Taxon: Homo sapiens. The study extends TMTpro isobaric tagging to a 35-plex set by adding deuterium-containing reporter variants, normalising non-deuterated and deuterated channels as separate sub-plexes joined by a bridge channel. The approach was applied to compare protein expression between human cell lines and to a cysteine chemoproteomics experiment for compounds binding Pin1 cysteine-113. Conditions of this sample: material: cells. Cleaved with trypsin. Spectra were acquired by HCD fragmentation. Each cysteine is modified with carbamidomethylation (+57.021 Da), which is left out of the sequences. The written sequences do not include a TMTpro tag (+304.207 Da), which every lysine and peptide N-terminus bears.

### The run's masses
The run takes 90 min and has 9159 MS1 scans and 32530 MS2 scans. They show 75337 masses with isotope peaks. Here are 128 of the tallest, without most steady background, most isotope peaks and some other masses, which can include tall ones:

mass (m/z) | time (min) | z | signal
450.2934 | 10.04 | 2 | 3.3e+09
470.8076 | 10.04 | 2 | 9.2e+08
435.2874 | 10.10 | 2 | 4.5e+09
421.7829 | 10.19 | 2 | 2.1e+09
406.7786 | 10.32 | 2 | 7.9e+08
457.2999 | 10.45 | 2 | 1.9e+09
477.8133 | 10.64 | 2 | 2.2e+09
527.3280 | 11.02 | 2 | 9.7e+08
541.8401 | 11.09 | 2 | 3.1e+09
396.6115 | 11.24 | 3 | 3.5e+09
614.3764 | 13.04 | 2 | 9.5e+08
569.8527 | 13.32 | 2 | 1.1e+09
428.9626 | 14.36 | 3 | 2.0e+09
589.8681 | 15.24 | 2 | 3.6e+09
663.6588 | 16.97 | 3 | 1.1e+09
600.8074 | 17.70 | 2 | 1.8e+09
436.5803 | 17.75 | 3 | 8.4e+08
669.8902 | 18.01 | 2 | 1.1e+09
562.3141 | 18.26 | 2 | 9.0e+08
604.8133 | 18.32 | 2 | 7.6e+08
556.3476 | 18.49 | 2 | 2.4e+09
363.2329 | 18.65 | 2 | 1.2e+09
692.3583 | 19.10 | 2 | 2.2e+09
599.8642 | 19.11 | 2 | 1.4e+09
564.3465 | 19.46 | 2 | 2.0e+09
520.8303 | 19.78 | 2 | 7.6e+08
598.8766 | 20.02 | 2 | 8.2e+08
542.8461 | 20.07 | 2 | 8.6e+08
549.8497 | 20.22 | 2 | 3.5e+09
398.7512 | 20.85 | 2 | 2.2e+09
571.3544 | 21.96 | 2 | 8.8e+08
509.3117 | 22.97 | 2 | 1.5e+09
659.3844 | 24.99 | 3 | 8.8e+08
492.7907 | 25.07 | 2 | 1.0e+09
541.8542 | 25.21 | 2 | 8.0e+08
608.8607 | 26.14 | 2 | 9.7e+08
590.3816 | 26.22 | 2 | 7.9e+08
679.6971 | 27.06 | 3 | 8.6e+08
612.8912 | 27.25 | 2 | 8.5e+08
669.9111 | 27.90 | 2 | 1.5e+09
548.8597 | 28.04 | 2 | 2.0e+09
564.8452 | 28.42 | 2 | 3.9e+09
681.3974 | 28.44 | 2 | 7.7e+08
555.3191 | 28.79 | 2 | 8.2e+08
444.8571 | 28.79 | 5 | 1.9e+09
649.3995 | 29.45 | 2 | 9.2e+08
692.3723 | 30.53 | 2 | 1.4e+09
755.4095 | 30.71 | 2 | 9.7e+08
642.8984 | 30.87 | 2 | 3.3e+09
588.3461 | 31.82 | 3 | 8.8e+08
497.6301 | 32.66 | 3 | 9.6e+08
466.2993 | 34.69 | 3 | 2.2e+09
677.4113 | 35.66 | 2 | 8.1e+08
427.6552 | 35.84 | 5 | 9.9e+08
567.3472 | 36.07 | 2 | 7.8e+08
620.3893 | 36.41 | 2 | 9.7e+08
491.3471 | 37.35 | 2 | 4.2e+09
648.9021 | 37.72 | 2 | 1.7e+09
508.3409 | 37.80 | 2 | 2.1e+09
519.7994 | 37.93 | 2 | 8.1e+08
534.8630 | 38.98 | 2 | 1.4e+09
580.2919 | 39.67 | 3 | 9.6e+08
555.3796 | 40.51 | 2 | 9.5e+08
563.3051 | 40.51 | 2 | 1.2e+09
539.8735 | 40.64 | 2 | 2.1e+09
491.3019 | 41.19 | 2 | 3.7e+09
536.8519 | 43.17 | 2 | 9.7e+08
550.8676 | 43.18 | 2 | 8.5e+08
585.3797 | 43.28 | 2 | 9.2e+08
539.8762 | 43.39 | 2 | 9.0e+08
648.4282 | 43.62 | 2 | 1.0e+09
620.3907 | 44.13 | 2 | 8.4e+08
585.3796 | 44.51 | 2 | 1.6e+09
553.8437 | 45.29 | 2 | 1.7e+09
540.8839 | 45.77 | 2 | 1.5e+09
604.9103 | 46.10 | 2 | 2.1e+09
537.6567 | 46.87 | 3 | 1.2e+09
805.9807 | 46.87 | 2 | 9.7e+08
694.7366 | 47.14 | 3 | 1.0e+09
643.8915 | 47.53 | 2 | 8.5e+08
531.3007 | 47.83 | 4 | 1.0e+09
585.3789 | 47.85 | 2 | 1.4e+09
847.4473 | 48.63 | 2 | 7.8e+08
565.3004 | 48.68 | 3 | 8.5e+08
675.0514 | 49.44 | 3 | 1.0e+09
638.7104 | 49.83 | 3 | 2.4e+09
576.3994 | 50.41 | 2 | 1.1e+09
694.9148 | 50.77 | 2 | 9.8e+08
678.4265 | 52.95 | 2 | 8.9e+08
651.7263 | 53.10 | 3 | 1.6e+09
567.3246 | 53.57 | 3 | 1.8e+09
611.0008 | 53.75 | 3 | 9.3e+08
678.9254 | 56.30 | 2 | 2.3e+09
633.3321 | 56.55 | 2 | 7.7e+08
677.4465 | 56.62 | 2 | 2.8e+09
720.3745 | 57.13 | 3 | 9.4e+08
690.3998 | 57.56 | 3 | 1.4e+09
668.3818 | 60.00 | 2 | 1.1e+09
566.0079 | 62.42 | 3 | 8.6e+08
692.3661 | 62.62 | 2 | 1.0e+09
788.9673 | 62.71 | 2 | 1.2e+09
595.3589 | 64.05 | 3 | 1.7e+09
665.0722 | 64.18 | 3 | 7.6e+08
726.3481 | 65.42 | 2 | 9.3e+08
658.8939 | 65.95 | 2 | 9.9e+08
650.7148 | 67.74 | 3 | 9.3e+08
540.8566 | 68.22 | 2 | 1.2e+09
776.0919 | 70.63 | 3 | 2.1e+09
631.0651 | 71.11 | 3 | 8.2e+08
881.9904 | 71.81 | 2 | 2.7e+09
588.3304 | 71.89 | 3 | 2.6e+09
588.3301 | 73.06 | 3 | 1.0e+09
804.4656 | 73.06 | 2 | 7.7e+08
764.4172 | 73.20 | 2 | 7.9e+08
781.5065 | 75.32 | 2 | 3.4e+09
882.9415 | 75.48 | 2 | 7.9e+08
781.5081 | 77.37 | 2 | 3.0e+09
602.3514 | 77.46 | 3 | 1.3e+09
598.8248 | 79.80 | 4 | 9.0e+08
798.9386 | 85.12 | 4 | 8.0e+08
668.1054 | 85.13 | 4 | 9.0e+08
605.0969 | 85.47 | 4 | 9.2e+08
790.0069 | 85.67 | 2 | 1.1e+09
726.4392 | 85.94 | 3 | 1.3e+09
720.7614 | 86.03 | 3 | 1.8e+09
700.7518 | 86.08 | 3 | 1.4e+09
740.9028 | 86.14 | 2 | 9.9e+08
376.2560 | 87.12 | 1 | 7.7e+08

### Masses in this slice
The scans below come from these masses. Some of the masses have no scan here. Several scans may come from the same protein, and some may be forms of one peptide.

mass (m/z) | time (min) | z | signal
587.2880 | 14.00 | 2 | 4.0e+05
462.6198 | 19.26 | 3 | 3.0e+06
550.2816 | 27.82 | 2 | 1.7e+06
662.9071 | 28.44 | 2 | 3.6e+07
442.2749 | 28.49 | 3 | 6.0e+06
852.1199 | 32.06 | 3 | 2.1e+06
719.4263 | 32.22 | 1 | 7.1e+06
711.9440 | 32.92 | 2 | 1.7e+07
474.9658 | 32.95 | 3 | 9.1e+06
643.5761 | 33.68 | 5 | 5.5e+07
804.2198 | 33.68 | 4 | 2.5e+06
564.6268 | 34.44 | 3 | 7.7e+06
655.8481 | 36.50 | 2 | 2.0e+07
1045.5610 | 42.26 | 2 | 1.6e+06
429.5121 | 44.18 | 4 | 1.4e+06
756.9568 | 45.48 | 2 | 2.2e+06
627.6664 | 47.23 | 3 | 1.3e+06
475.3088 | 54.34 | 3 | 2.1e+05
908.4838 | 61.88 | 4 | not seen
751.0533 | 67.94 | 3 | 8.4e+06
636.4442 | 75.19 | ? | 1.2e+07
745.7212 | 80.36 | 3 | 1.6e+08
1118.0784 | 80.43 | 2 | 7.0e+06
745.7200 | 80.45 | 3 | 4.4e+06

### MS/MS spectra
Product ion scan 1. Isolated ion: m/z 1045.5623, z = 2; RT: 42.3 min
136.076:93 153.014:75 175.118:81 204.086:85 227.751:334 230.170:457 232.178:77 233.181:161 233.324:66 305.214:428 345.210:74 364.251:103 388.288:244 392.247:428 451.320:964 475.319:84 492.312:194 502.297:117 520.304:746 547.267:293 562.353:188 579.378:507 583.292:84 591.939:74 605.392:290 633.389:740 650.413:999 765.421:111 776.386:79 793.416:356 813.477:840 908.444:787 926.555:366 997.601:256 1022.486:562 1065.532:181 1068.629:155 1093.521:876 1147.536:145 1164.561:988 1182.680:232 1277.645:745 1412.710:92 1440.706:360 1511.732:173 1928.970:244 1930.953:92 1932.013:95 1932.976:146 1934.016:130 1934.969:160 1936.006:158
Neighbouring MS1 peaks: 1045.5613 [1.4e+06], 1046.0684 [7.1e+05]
Match: SQICDNAALYAQK
Assignment confidence: 99%
Source protein: Exportin-2 (CSE1L, P55060)
Matched peaks:
m/z 136.076: imm. Y
m/z 305.214: cleaved tag
m/z 364.251: a_1
m/z 392.247: b_1
m/z 451.320: y_1
m/z 492.312: a_2
m/z 502.297: b_2-18
m/z 520.304: b_2
m/z 562.353: y_2-17
m/z 579.378: y_2
m/z 605.392: a_3
m/z 633.389: b_3
m/z 650.413: y_3
m/z 765.421: a_4
m/z 776.386: b_4-17
m/z 793.416: b_4
m/z 813.477: y_4
m/z 908.444: b_5
m/z 926.555: y_5
m/z 997.601: y_6
m/z 1022.486: b_6
m/z 1065.532: a_7
m/z 1068.629: y_7
m/z 1093.521: b_7
m/z 1147.536: b_8-17
m/z 1164.561: b_8
m/z 1182.680: y_8
m/z 1277.645: b_9
m/z 1412.710: a_10
m/z 1440.706: b_10
m/z 1511.732: b_11

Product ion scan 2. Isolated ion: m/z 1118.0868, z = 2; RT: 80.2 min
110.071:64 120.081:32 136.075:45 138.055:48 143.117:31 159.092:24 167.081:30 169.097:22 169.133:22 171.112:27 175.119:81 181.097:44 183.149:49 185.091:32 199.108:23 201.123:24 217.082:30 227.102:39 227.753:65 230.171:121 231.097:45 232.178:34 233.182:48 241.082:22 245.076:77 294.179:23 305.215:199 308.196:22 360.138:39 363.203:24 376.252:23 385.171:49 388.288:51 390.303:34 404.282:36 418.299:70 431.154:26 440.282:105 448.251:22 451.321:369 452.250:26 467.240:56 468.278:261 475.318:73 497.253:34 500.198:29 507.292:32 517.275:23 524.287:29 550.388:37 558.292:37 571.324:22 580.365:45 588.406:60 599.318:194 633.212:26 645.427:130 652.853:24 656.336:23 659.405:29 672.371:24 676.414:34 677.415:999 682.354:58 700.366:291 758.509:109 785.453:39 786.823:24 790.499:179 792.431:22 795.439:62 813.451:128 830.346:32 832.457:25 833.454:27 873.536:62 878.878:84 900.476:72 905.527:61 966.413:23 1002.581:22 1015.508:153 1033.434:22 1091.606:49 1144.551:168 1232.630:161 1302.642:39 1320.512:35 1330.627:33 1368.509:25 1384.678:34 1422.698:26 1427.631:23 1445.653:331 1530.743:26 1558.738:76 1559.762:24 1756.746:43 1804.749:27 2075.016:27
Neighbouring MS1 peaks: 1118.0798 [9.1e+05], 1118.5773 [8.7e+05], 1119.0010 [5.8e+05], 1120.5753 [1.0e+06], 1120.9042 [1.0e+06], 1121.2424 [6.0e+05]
Match: YMTISDEWDIPEK
Assignment confidence: 90%
Source protein: Eukaryotic translation initiation factor 3 subunit B (EIF3B, P55884)
Matched peaks:
m/z 136.075: imm. Y
m/z 159.092: imm. W
m/z 199.108: int(PE-28)
m/z 201.123: int(IS)
m/z 217.082: int(DE-28)
m/z 227.102: int(PE)
m/z 245.076: int(DE)
m/z 305.215: cleaved tag
m/z 431.154: int(DEW)
m/z 440.282: a_1
m/z 451.321: y_1
m/z 468.278: b_1
m/z 571.324: a_2
m/z 580.365: y_2
m/z 599.318: b_2
m/z 659.405: y_3-18
m/z 672.371: a_3
m/z 677.415: y_3
m/z 682.354: b_3-18
m/z 700.366: b_3
m/z 785.453: a_4
m/z 790.499: y_4
m/z 795.439: b_4-18
m/z 813.451: b_4
m/z 900.476: b_5
m/z 905.527: y_5
m/z 1015.508: b_6
m/z 1091.606: y_6
m/z 1144.551: b_7
m/z 1302.642: a_8
m/z 1330.627: b_8
m/z 1422.698: y_9
m/z 1445.653: b_9
m/z 1530.743: a_10
m/z 1558.738: b_10

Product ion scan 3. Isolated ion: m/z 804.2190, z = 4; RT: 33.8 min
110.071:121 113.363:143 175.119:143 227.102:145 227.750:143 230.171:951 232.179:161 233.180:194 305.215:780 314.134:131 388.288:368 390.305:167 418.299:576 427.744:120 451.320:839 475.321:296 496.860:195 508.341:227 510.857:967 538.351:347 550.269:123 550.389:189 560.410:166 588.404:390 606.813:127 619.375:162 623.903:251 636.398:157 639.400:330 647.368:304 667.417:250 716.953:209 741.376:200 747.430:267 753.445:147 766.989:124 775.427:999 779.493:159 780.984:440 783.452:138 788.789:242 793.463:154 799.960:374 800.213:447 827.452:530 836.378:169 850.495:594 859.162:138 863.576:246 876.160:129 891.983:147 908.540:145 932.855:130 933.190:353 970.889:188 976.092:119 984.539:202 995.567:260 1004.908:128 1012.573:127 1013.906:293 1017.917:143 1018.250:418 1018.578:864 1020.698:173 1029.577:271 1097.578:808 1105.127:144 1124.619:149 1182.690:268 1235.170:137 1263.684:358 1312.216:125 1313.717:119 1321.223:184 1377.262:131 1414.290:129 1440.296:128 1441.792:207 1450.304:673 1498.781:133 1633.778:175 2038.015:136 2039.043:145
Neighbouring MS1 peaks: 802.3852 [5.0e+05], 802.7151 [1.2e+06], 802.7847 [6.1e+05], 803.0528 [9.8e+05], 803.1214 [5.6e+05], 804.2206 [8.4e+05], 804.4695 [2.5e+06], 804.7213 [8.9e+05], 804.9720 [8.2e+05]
Match: LGIKPESVQPHRPTTNPNTSK
Assignment confidence: 99%
Source protein: Cysteine and glycine-rich protein 2 (CSRP2, Q16527)
Matched peaks:
m/z 110.071: imm. H
m/z 227.102: int(PE)
m/z 305.215: cleaved tag
m/z 314.134: int(PES)
m/z 390.305: a_1
m/z 418.299: b_1
m/z 451.320: y_1
m/z 475.321: b_2
m/z 510.857: b_4^2
m/z 538.351: y_2
m/z 560.410: a_3
m/z 588.404: b_3
m/z 623.903: b_6^2
m/z 639.400: y_3
m/z 667.417: b_7^2
m/z 716.953: b_8^2
m/z 753.445: y_4
m/z 780.984: b_9^2
m/z 788.789: b_16^3
m/z 799.960: precursor-17^4
m/z 800.213: precursor-17^4 isotope
m/z 827.452: y_12^2
m/z 850.495: y_5
m/z 859.162: b_18^3
m/z 876.160: y_18^3
m/z 932.855: y_20^3
m/z 933.190: y_20^3 isotope
m/z 976.092: b_12^2
m/z 984.539: y_15^2
m/z 1020.698: b_4
m/z 1097.578: y_17^2
m/z 1182.690: b_16^2
m/z 1263.684: y_9
m/z 1313.717: y_18^2

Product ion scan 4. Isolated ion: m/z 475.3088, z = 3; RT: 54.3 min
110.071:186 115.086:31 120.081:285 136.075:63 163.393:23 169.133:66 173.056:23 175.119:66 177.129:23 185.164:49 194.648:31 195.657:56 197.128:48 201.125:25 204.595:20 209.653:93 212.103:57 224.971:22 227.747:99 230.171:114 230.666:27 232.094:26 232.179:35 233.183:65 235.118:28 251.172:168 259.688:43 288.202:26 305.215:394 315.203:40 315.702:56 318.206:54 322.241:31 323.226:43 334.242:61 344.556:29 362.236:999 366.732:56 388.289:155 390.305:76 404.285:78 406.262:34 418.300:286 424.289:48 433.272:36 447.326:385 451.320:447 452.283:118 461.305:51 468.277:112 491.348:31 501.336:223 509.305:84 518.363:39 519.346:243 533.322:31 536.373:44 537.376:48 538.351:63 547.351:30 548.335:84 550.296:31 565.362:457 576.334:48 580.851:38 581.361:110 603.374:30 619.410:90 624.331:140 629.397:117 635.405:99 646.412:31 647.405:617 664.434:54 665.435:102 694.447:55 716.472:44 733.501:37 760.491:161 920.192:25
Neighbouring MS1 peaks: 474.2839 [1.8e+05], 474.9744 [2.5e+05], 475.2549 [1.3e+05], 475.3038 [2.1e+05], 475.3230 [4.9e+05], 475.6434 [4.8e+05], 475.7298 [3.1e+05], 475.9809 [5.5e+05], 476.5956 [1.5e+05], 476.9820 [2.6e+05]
Match: LTQLVNK
Assignment confidence: 98%
Source protein: Metaxin-3 (MTX3, Q5HYI7)
Matched peaks:
m/z 305.215: cleaved tag
m/z 390.305: a_1
m/z 418.300: b_1
m/z 451.320: y_1
m/z 491.348: a_2
m/z 501.336: b_2-18
m/z 519.346: b_2
m/z 547.351: y_2-18
m/z 548.335: y_2-17
m/z 565.362: y_2
m/z 619.410: a_3
m/z 629.397: b_3-18
m/z 647.405: b_3
m/z 664.434: y_3
m/z 760.491: b_4

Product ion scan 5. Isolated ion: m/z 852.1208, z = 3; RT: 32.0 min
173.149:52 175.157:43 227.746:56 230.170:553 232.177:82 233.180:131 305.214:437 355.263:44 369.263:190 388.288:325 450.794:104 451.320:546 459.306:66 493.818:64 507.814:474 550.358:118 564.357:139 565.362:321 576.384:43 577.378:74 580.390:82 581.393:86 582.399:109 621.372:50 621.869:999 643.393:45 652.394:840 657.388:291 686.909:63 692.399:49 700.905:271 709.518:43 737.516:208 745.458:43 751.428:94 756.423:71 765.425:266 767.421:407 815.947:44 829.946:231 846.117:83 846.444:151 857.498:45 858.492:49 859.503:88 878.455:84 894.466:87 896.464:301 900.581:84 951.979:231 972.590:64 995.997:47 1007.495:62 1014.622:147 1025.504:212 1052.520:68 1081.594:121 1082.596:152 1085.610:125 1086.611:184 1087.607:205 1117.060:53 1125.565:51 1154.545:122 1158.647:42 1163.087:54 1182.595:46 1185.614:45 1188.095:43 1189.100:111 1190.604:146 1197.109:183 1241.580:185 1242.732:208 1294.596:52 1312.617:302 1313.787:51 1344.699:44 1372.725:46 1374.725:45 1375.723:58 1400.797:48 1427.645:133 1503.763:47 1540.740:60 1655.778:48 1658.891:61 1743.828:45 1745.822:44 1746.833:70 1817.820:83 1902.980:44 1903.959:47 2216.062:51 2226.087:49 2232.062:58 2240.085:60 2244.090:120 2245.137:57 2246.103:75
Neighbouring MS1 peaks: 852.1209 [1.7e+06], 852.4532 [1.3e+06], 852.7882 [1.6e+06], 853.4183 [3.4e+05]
Match: KYNLDASEEEDSNK
Assignment confidence: 99%
Source protein: Zinc finger Ran-binding domain-containing protein 2 (ZRANB2, O95218)
Matched peaks:
m/z 305.214: cleaved tag
m/z 369.263: b_1^2
m/z 450.794: b_2^2
m/z 451.320: y_1
m/z 507.814: b_3^2
m/z 564.357: b_4^2
m/z 565.362: y_2
m/z 621.869: b_5^2
m/z 652.394: y_3
m/z 657.388: b_6^2
m/z 700.905: b_7^2
m/z 709.518: a_1
m/z 737.516: b_1
m/z 756.423: b_8-18^2
m/z 765.425: b_8^2
m/z 767.421: y_4
m/z 829.946: b_9^2
m/z 846.117: precursor-18^3
m/z 846.444: precursor-17^3
m/z 878.455: y_5-18
m/z 894.466: b_10^2
m/z 896.464: y_5
m/z 900.581: b_2
m/z 951.979: b_11^2
m/z 1007.495: y_6-18
m/z 1014.622: b_3
m/z 1025.504: y_6
m/z 1052.520: b_13^2
m/z 1154.545: y_7
m/z 1241.580: y_8
m/z 1242.732: b_5
m/z 1294.596: y_9-18
m/z 1312.617: y_9
m/z 1400.797: b_7
m/z 1427.645: y_10
m/z 1540.740: y_11
m/z 1658.891: b_9
m/z 1817.820: y_13

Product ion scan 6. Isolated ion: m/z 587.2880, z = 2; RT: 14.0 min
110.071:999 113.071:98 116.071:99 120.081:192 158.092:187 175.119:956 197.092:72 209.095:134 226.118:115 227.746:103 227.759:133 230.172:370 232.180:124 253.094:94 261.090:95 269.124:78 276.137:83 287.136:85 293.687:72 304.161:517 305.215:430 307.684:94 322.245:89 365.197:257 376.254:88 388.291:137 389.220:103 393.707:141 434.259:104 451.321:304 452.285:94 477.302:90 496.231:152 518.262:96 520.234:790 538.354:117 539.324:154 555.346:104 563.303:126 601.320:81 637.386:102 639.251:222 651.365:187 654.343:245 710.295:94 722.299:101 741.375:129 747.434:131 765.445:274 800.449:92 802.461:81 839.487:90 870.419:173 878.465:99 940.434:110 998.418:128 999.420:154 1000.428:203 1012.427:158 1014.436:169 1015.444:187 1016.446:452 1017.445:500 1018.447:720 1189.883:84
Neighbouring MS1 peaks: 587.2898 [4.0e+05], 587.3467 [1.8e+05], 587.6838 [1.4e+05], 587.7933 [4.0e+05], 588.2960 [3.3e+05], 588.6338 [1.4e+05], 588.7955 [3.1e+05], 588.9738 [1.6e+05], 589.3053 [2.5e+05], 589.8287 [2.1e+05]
Match: FSDSEER
Assignment confidence: 98%
Source protein: NEDD4-binding protein 1 (N4BP1, O75113)
Matched peaks:
m/z 120.081: imm. F
m/z 158.092: y_1-17
m/z 175.119: y_1
m/z 287.136: y_2-17
m/z 304.161: y_2
m/z 305.215: cleaved tag
m/z 452.285: b_1
m/z 520.234: y_4
m/z 539.324: b_2
m/z 654.343: b_3
m/z 722.299: y_6
m/z 741.375: b_4
m/z 870.419: b_5

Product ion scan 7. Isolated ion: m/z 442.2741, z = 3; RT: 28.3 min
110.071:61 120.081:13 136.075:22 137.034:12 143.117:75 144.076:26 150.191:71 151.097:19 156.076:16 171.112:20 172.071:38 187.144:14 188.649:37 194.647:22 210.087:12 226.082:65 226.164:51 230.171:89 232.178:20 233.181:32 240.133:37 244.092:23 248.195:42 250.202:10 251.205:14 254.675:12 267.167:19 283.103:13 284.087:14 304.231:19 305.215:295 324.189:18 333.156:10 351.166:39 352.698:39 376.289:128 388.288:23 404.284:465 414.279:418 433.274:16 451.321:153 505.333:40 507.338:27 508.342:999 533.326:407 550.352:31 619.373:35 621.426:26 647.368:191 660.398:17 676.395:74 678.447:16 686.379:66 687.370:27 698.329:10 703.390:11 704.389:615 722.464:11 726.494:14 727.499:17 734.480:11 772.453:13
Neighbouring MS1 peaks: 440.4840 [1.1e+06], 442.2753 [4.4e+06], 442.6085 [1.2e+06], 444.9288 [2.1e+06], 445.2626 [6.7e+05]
Match: VENGLGK
Assignment confidence: 99%
Source protein: Tyrosine-protein kinase BAZ1B (BAZ1B, Q9UIG0)
Matched peaks:
m/z 143.117: int(GL-28)
m/z 144.076: int(NG-28)
m/z 171.112: int(GL)
m/z 172.071: int(NG)
m/z 226.082: int(EN-18)
m/z 226.164: y_1^2
m/z 244.092: int(EN)
m/z 254.675: y_2^2
m/z 305.215: cleaved tag
m/z 376.289: a_1
m/z 404.284: b_1
m/z 451.321: y_1
m/z 505.333: a_2
m/z 508.342: y_2
m/z 533.326: b_2
m/z 619.373: a_3
m/z 621.426: y_3
m/z 647.368: b_3
m/z 676.395: a_4
m/z 678.447: y_4
m/z 686.379: b_4-18
m/z 687.370: b_4-17
m/z 704.389: b_4

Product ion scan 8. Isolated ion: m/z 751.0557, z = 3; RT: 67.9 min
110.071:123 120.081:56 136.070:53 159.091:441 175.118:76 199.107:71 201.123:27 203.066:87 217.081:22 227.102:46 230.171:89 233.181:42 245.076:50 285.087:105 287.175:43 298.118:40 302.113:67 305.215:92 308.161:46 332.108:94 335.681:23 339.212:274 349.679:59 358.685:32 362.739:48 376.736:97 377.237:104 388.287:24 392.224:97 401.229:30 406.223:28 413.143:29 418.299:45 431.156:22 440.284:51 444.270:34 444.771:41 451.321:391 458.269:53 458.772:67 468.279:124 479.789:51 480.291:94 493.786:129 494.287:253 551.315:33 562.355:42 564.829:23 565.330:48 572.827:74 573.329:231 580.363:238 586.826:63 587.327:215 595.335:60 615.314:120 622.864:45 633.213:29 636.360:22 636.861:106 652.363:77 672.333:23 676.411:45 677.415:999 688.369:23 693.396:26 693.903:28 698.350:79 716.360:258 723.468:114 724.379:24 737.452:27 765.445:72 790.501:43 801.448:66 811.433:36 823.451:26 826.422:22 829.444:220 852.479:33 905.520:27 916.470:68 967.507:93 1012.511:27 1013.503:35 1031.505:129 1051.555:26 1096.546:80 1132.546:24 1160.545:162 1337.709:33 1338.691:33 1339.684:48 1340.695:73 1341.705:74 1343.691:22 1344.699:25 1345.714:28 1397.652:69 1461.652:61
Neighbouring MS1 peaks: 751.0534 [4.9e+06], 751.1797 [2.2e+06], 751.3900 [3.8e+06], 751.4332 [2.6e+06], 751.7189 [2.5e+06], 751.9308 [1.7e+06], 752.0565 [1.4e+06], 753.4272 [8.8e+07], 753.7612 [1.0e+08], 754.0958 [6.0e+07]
Against scan 2, this peptide measures about 15.99 Da heavier. The peaks in common include scan 2's b_1, y_1, y_2, y_3, y_4 and y_5. Moved by the same mass: that scan's b_2 to 615.314, b_3 to 716.360, b_4 to 829.444, b_5 to 916.470, b_6 to 1031.505.
Match: YM[Oxidation]TISDEWDIPEK
Assignment confidence: 99%
Source protein: Eukaryotic translation initiation factor 3 subunit B (EIF3B, P55884)
Matched peaks:
m/z 159.091: imm. W
m/z 199.107: int(PE-28)
m/z 201.123: int(IS)
m/z 203.066: int(SD)
m/z 217.081: int(DE-28)
m/z 227.102: int(PE)
m/z 245.076: int(DE)
m/z 302.113: int(WD)
m/z 305.215: cleaved tag
m/z 332.108: int(SDE)
m/z 339.212: y_3^2
m/z 413.143: int(DEW-18)
m/z 431.156: int(DEW)
m/z 440.284: a_1
m/z 451.321: y_1
m/z 468.279: b_1
m/z 551.315: b_2-64
m/z 562.355: y_2-18
m/z 580.363: y_2
m/z 615.314: b_2
m/z 652.363: b_3-64
m/z 677.415: y_3
m/z 688.369: a_3
m/z 698.350: b_3-18
m/z 716.360: b_3
m/z 765.445: b_4-64
m/z 790.501: y_4
m/z 801.448: a_4
m/z 811.433: b_4-18
m/z 829.444: b_4
m/z 852.479: b_5-64
m/z 905.520: y_5
m/z 916.470: b_5
m/z 967.507: b_6-64
m/z 1013.503: b_6-18
m/z 1031.505: b_6
m/z 1096.546: b_7-64
m/z 1132.546: a_7
m/z 1160.545: b_7
m/z 1397.652: b_9-64
m/z 1461.652: b_9

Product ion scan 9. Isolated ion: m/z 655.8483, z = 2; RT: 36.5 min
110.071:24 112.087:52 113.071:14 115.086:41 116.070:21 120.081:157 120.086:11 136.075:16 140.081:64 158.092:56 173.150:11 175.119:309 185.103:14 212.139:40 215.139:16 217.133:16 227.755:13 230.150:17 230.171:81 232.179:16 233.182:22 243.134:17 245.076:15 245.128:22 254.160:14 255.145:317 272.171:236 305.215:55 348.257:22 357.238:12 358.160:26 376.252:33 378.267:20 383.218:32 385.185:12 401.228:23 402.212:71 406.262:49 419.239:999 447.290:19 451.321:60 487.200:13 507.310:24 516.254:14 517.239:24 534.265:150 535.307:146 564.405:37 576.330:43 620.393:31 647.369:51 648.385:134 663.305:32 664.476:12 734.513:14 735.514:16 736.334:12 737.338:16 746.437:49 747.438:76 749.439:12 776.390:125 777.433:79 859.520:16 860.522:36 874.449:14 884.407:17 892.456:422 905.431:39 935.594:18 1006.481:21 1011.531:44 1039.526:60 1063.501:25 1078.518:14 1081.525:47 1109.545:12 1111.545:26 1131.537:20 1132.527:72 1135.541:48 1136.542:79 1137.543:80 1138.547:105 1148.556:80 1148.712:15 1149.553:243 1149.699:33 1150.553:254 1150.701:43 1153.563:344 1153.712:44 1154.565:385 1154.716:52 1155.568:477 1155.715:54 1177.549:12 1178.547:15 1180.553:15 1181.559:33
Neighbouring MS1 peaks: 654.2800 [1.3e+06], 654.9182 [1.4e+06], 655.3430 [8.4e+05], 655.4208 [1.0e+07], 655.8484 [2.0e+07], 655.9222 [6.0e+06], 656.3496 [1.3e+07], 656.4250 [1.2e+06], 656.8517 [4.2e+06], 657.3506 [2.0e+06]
Match: TEIEDFPR
Assignment confidence: 99%
Source protein: Beta-hexosaminidase subunit alpha (HEXA, P06865)
Matched peaks:
m/z 112.087: imm. R-17
m/z 120.081: imm. F
m/z 158.092: y_1-17
m/z 175.119: y_1
m/z 215.139: int(EI-28)
m/z 217.133: int(FP-28)
m/z 243.134: int(EI)
m/z 245.076: int(ED)
m/z 245.128: int(FP)
m/z 254.160: y_2-18
m/z 255.145: y_2-17
m/z 272.171: y_2
m/z 305.215: cleaved tag
m/z 358.160: int(IED)
m/z 378.267: a_1
m/z 401.228: y_3-18
m/z 402.212: y_3-17
m/z 406.262: b_1
m/z 419.239: y_3
m/z 487.200: int(EIED)
m/z 507.310: a_2
m/z 516.254: y_4-18
m/z 517.239: y_4-17
m/z 534.265: y_4
m/z 535.307: b_2
m/z 620.393: a_3
m/z 648.385: b_3
m/z 663.305: y_5
m/z 749.439: a_4
m/z 776.390: y_6
m/z 777.433: b_4
m/z 874.449: b_5-18
m/z 892.456: b_5
m/z 905.431: y_7
m/z 1011.531: a_6
m/z 1039.526: b_6

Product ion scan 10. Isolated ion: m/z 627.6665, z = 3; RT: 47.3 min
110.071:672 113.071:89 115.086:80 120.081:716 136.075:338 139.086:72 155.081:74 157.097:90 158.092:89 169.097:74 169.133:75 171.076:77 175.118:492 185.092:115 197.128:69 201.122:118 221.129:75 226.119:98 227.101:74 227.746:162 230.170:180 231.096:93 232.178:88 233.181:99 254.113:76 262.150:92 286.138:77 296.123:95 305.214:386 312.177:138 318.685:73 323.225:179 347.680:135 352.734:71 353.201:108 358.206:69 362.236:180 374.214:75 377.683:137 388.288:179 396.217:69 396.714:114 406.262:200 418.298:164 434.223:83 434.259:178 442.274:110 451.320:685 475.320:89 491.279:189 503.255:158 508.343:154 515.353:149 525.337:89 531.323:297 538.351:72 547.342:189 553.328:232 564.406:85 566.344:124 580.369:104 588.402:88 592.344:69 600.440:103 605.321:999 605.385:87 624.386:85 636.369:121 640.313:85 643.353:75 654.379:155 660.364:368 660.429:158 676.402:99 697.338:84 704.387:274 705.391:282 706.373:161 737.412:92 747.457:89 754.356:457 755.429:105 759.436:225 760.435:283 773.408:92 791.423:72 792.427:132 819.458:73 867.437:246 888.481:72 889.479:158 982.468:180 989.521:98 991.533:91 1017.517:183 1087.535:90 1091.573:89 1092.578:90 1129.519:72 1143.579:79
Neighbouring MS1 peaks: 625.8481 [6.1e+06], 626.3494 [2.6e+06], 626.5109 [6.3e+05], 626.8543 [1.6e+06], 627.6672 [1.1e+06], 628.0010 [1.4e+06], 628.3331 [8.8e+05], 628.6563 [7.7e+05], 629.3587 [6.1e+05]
Match: GENVSTTEVEGVLSR
Assignment confidence: 99%
Source protein: Long-chain fatty acid transport protein 1 (SLC27A1, Q6PCB7)
Matched peaks:
m/z 158.092: y_1-17
m/z 175.118: y_1
m/z 262.150: y_2
m/z 286.138: int(VEG)
m/z 305.214: cleaved tag
m/z 358.206: y_3-17
m/z 362.236: b_1
m/z 491.279: b_2
m/z 531.323: y_5
m/z 605.321: b_3
m/z 660.364: y_6
m/z 704.387: b_4
m/z 759.436: y_7
m/z 773.408: b_5-18
m/z 791.423: b_5
m/z 888.481: y_8
m/z 989.521: y_9

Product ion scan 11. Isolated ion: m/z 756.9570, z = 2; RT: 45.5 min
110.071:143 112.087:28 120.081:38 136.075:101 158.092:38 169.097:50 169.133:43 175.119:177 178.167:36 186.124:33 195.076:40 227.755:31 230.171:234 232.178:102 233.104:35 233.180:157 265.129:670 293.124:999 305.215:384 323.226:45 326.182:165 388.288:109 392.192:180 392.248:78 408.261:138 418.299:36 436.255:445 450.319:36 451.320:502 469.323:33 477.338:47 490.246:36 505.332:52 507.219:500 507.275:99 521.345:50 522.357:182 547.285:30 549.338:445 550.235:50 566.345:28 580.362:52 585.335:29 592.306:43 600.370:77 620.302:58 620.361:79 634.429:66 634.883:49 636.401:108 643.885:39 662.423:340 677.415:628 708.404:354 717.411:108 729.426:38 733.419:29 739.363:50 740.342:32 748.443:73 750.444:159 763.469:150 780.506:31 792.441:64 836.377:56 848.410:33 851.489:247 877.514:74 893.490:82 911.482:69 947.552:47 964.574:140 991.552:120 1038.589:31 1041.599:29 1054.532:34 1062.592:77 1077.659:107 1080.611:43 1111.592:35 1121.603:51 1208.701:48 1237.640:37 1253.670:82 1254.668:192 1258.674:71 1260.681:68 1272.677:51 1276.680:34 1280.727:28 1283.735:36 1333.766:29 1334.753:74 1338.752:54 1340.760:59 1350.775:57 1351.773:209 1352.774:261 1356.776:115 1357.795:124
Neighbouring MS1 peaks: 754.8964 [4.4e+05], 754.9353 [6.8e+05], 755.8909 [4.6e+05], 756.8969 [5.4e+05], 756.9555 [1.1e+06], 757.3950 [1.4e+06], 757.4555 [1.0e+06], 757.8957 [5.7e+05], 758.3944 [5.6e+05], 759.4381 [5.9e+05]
Match: MLLTNNAK
Assignment confidence: 99%
Source protein: Integrator complex subunit 2 (INTS2, Q9H0H0)
Matched peaks:
m/z 305.215: cleaved tag
m/z 408.261: a_1
m/z 436.255: b_1
m/z 451.320: y_1
m/z 505.332: y_2-17
m/z 521.345: a_2
m/z 522.357: y_2
m/z 549.338: b_2
m/z 634.429: a_3
m/z 636.401: y_3
m/z 662.423: b_3
m/z 733.419: y_4-17
m/z 748.443: precursor-17^2
m/z 750.444: y_4
m/z 763.469: b_4
m/z 851.489: y_5
m/z 877.514: b_5
m/z 947.552: y_6-17
m/z 964.574: y_6
m/z 991.552: b_6
m/z 1062.592: b_7
m/z 1077.659: y_7

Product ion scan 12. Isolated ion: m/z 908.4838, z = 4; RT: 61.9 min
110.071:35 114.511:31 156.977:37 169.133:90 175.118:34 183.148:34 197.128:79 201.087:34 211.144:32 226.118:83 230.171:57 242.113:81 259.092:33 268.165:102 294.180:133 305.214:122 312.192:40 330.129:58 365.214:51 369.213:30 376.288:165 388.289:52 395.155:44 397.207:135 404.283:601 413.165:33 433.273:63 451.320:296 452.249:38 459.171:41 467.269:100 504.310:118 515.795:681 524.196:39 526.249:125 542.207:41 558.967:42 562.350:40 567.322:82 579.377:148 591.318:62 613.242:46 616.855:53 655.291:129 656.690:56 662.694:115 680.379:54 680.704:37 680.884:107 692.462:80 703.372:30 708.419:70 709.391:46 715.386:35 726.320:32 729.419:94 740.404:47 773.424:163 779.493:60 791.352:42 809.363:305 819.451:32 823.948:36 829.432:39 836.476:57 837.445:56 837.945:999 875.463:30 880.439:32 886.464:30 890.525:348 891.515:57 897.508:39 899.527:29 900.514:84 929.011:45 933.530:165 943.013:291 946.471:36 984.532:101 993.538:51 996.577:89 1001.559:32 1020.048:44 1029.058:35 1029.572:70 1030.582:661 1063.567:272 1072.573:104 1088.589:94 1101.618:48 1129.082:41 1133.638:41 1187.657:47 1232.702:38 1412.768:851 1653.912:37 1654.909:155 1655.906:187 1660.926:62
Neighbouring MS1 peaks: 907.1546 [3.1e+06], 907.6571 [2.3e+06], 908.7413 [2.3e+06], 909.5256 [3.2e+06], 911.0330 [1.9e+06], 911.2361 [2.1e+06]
Match: QAPQPAVHVQGQEPLTASMLAAAPPQEQK
Assignment confidence: 90%
Source protein: Polyadenylate-binding protein 4 (PABPC4, Q13310)
Matched peaks:
m/z 110.071: imm. H
m/z 183.148: int(PL-28)
m/z 211.144: int(PL)
m/z 226.118: int(PQ)
m/z 268.165: int(PAV)
m/z 294.180: int(PLT-18)
m/z 305.214: cleaved tag
m/z 312.192: int(PLT)
m/z 433.273: b_1
m/z 451.320: y_1
m/z 467.269: y_5^2
m/z 504.310: b_2
m/z 515.795: y_6^2
m/z 562.350: y_2-17
m/z 567.322: b_8^2
m/z 579.377: y_2
m/z 616.855: b_9^2
m/z 680.884: b_10^2
m/z 708.419: y_3
m/z 709.391: b_11^2
m/z 729.419: b_4
m/z 773.424: b_12^2
m/z 819.451: y_4-17
m/z 829.432: b_13-17^2
m/z 836.476: y_4
m/z 837.945: b_13^2
m/z 886.464: b_14^2
m/z 897.508: b_6
m/z 933.530: y_5
m/z 943.013: b_15^2
m/z 984.532: b_16-18^2
m/z 993.538: b_16^2
m/z 996.577: b_7
m/z 1020.048: b_17-18^2
m/z 1029.058: b_17^2
m/z 1030.582: y_6
m/z 1063.567: b_18-18^2
m/z 1072.573: b_18^2
m/z 1101.618: y_7
m/z 1129.082: b_19-18^2
m/z 1133.638: b_8
m/z 1232.702: b_9

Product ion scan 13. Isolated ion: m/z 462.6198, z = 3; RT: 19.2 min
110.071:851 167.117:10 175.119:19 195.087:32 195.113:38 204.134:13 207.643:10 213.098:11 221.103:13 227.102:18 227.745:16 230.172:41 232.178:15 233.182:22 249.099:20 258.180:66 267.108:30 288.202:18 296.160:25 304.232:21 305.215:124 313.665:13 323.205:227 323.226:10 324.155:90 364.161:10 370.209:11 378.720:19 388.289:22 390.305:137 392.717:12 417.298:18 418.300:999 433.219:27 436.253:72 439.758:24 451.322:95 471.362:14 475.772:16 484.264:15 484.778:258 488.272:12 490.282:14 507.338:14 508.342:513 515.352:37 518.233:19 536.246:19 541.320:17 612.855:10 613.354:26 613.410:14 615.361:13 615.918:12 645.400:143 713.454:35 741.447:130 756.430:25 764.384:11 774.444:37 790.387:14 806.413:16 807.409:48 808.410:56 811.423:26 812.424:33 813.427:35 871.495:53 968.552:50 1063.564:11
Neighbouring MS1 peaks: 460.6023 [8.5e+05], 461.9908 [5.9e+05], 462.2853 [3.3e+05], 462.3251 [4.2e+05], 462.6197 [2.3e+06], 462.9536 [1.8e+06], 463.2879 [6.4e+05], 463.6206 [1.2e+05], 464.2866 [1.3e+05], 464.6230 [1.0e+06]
Match: LPPEHGK
Assignment confidence: 80%
Other candidates: IPPEHGK (20%)
The I/L forms fit the peaks equally well.
Source protein: Golgi-specific brefeldin A-resistance guanine nucleotide exchange factor 1 (GBF1, Q92538) (or a close relative)
Matched peaks for the first candidate:
m/z 110.071: imm. H
m/z 167.117: int(PP-28)
m/z 195.087: int(HG)
m/z 195.113: int(PP)
m/z 227.102: int(PE)
m/z 249.099: int(EH-18)
m/z 267.108: int(EH)
m/z 305.215: cleaved tag
m/z 323.205: y_3^2
m/z 324.155: int(PPE)
m/z 364.161: int(PEH)
m/z 378.720: y_4-18^2
m/z 390.305: a_1
m/z 418.300: b_1
m/z 436.253: y_5^2
m/z 439.758: b_5^2
m/z 451.322: y_1
m/z 475.772: y_6-18^2
m/z 484.778: y_6^2
m/z 508.342: y_2
m/z 515.352: b_2
m/z 518.233: int(PPEHG)
m/z 645.400: y_3
m/z 713.454: a_4
m/z 741.447: b_4
m/z 756.430: y_4-18
m/z 774.444: y_4
m/z 871.495: y_5
m/z 968.552: y_6

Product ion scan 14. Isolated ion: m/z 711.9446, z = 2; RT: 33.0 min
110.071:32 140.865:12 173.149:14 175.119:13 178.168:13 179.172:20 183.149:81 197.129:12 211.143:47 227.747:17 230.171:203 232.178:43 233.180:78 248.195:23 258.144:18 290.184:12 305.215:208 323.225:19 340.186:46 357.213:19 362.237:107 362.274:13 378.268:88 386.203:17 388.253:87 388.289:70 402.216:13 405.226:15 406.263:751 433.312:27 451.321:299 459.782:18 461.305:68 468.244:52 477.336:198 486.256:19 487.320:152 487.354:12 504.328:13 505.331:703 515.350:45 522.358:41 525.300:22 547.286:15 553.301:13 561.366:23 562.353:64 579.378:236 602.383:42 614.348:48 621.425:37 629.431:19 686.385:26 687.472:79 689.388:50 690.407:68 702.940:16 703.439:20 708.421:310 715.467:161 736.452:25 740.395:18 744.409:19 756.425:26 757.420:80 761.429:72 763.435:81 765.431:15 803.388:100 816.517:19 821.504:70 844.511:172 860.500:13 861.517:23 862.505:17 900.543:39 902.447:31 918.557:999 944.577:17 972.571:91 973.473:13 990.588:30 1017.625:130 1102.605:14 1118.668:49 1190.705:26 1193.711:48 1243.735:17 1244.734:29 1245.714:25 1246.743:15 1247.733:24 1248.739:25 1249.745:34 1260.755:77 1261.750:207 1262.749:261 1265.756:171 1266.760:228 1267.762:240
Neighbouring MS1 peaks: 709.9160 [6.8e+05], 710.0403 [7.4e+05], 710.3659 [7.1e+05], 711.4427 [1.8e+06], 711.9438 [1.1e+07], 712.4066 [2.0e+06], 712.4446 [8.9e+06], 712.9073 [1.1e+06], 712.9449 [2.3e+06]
Match: TVPIEQK
Assignment confidence: 99%
Source protein: NEDD4-binding protein 1 (N4BP1, O75113)
Matched peaks:
m/z 183.149: int(PI-28)
m/z 197.129: int(VP)
m/z 211.143: int(PI)
m/z 305.215: cleaved tag
m/z 340.186: int(PIE)
m/z 378.268: a_1
m/z 406.263: b_1
m/z 433.312: y_1-18
m/z 451.321: y_1
m/z 459.782: y_5^2
m/z 468.244: int(PIEQ)
m/z 477.336: a_2
m/z 487.320: b_2-18
m/z 505.331: b_2
m/z 561.366: y_2-18
m/z 562.353: y_2-17
m/z 579.378: y_2
m/z 602.383: b_3
m/z 687.472: a_4
m/z 690.407: y_3-18
m/z 702.940: precursor-18^2
m/z 703.439: precursor-18^2 isotope
m/z 708.421: y_3
m/z 715.467: b_4
m/z 816.517: a_5
m/z 821.504: y_4
m/z 844.511: b_5
m/z 900.543: y_5-18
m/z 918.557: y_5
m/z 944.577: a_6
m/z 972.571: b_6
m/z 1017.625: y_6

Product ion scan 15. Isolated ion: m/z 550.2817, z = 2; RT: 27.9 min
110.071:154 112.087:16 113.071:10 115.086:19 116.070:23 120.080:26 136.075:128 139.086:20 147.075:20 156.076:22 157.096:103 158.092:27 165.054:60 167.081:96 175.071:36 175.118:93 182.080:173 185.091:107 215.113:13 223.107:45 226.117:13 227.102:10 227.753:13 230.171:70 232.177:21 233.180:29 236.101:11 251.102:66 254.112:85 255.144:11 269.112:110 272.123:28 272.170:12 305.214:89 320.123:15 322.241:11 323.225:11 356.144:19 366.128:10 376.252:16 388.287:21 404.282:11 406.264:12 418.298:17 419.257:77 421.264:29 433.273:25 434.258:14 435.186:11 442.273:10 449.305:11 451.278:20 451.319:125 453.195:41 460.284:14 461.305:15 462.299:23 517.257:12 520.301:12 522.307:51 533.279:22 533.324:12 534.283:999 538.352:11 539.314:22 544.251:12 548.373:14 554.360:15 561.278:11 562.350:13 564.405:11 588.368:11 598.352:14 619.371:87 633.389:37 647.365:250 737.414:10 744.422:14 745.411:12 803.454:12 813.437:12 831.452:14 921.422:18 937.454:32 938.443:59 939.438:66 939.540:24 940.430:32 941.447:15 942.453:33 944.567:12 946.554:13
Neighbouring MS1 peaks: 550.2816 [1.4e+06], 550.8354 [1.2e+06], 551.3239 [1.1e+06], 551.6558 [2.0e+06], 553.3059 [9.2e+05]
Match: NDIPSSY
Assignment confidence: 99%
Source protein: Exportin-2 (CSE1L, P55060)
Matched peaks:
m/z 136.075: imm. Y
m/z 147.075: int(SS-28)
m/z 157.096: int(PS-28)
m/z 167.081: int(PS-18)
m/z 175.071: int(SS)
m/z 182.080: y_1
m/z 185.091: int(PS)
m/z 251.102: y_2-18
m/z 254.112: int(PSS-18)
m/z 269.112: y_2
m/z 272.123: int(PSS)
m/z 305.214: cleaved tag
m/z 356.144: y_3
m/z 419.257: b_1
m/z 435.186: y_4-18
m/z 453.195: y_4
m/z 517.257: b_2-17
m/z 534.283: b_2
m/z 619.371: a_3
m/z 647.365: b_3
m/z 744.422: b_4
m/z 803.454: a_5
m/z 813.437: b_5-18
m/z 831.452: b_5

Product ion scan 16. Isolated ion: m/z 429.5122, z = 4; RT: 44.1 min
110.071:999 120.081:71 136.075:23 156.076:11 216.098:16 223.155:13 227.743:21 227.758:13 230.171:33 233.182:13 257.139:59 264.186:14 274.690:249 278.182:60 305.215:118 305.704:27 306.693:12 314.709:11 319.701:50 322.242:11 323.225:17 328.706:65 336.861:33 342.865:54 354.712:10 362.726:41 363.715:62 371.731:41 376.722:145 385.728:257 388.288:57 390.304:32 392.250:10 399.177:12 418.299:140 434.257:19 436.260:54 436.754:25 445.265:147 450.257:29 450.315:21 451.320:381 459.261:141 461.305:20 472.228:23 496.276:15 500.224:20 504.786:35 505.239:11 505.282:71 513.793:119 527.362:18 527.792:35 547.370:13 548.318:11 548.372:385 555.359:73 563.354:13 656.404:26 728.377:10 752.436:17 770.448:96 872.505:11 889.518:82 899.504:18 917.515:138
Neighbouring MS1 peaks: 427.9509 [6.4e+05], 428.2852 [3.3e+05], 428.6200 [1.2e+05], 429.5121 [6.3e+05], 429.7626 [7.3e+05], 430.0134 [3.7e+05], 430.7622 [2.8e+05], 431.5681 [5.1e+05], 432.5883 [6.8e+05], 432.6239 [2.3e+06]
Match: LHTNFHIPK
Assignment confidence: 99%
Source protein: Tyrosine-protein kinase BAZ1B (BAZ1B, Q9UIG0)
Matched peaks:
m/z 110.071: imm. H
m/z 120.081: imm. F
m/z 216.098: int(TN)
m/z 274.690: y_2^2
m/z 278.182: b_2^2
m/z 305.215: cleaved tag
m/z 319.701: b_3-18^2
m/z 328.706: b_3^2
m/z 376.722: b_4-18^2
m/z 385.728: b_4^2
m/z 390.304: a_1
m/z 399.177: int(NFH)
m/z 418.299: b_1
m/z 450.257: b_5-18^2
m/z 451.320: y_1
m/z 459.261: b_5^2
m/z 500.224: int(HTNF)
m/z 527.362: a_2
m/z 527.792: b_6^2
m/z 548.372: y_2
m/z 555.359: b_2
m/z 656.404: b_3
m/z 752.436: b_4-18
m/z 770.448: b_4
m/z 889.518: a_5
m/z 899.504: b_5-18
m/z 917.515: b_5

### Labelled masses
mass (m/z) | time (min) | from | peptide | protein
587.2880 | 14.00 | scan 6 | FSDSEER | N4BP1
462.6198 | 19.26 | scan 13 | LPPEHGK (I or L uncertain) | GBF1 (or a close relative)
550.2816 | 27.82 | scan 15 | NDIPSSY | CSE1L
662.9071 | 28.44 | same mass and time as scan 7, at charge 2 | VENGLGK | BAZ1B
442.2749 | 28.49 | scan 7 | VENGLGK | BAZ1B
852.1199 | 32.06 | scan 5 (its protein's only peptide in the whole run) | KYNLDASEEEDSNK | ZRANB2 (rests on one peptide)
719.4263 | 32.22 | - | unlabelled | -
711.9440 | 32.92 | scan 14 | TVPIEQK | N4BP1
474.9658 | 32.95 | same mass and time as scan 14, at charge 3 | TVPIEQK | N4BP1
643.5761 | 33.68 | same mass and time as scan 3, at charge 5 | LGIKPESVQPHRPTTNPNTSK | CSRP2
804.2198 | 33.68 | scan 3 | LGIKPESVQPHRPTTNPNTSK | CSRP2
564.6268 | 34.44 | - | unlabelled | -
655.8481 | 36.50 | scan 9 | TEIEDFPR | HEXA
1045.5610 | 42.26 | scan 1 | SQICDNAALYAQK | CSE1L
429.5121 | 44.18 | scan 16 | LHTNFHIPK | BAZ1B
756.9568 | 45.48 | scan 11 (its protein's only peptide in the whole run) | MLLTNNAK | INTS2 (rests on one peptide)
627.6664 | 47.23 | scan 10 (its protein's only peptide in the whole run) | GENVSTTEVEGVLSR | SLC27A1 (rests on one peptide)
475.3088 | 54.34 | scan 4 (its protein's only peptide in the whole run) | LTQLVNK | MTX3 (rests on one peptide)
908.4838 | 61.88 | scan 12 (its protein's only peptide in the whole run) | QAPQPAVHVQGQEPLTASMLAAAPPQEQK | PABPC4 (rests on one peptide)
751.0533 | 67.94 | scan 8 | YM[Oxidation]TISDEWDIPEK | EIF3B
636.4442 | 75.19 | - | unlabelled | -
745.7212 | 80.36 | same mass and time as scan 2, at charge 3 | YMTISDEWDIPEK | EIF3B
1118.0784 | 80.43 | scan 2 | YMTISDEWDIPEK | EIF3B
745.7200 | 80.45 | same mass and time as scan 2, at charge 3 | YMTISDEWDIPEK | EIF3B

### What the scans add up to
- Scans 1 and 15: 2 peptides of Exportin-2 (CSE1L, P55060). These scans cover residues 269-281 and 676-682 of its 971 residues.
- Scans 6 and 14: 2 peptides of NEDD4-binding protein 1 (N4BP1, O75113). These scans cover residues 287-293 and 465-471 of its 896 residues.
- Scans 7 and 16: 2 peptides of Tyrosine-protein kinase BAZ1B (BAZ1B, Q9UIG0). These scans cover residues 378-386 and 811-817 of its 1483 residues.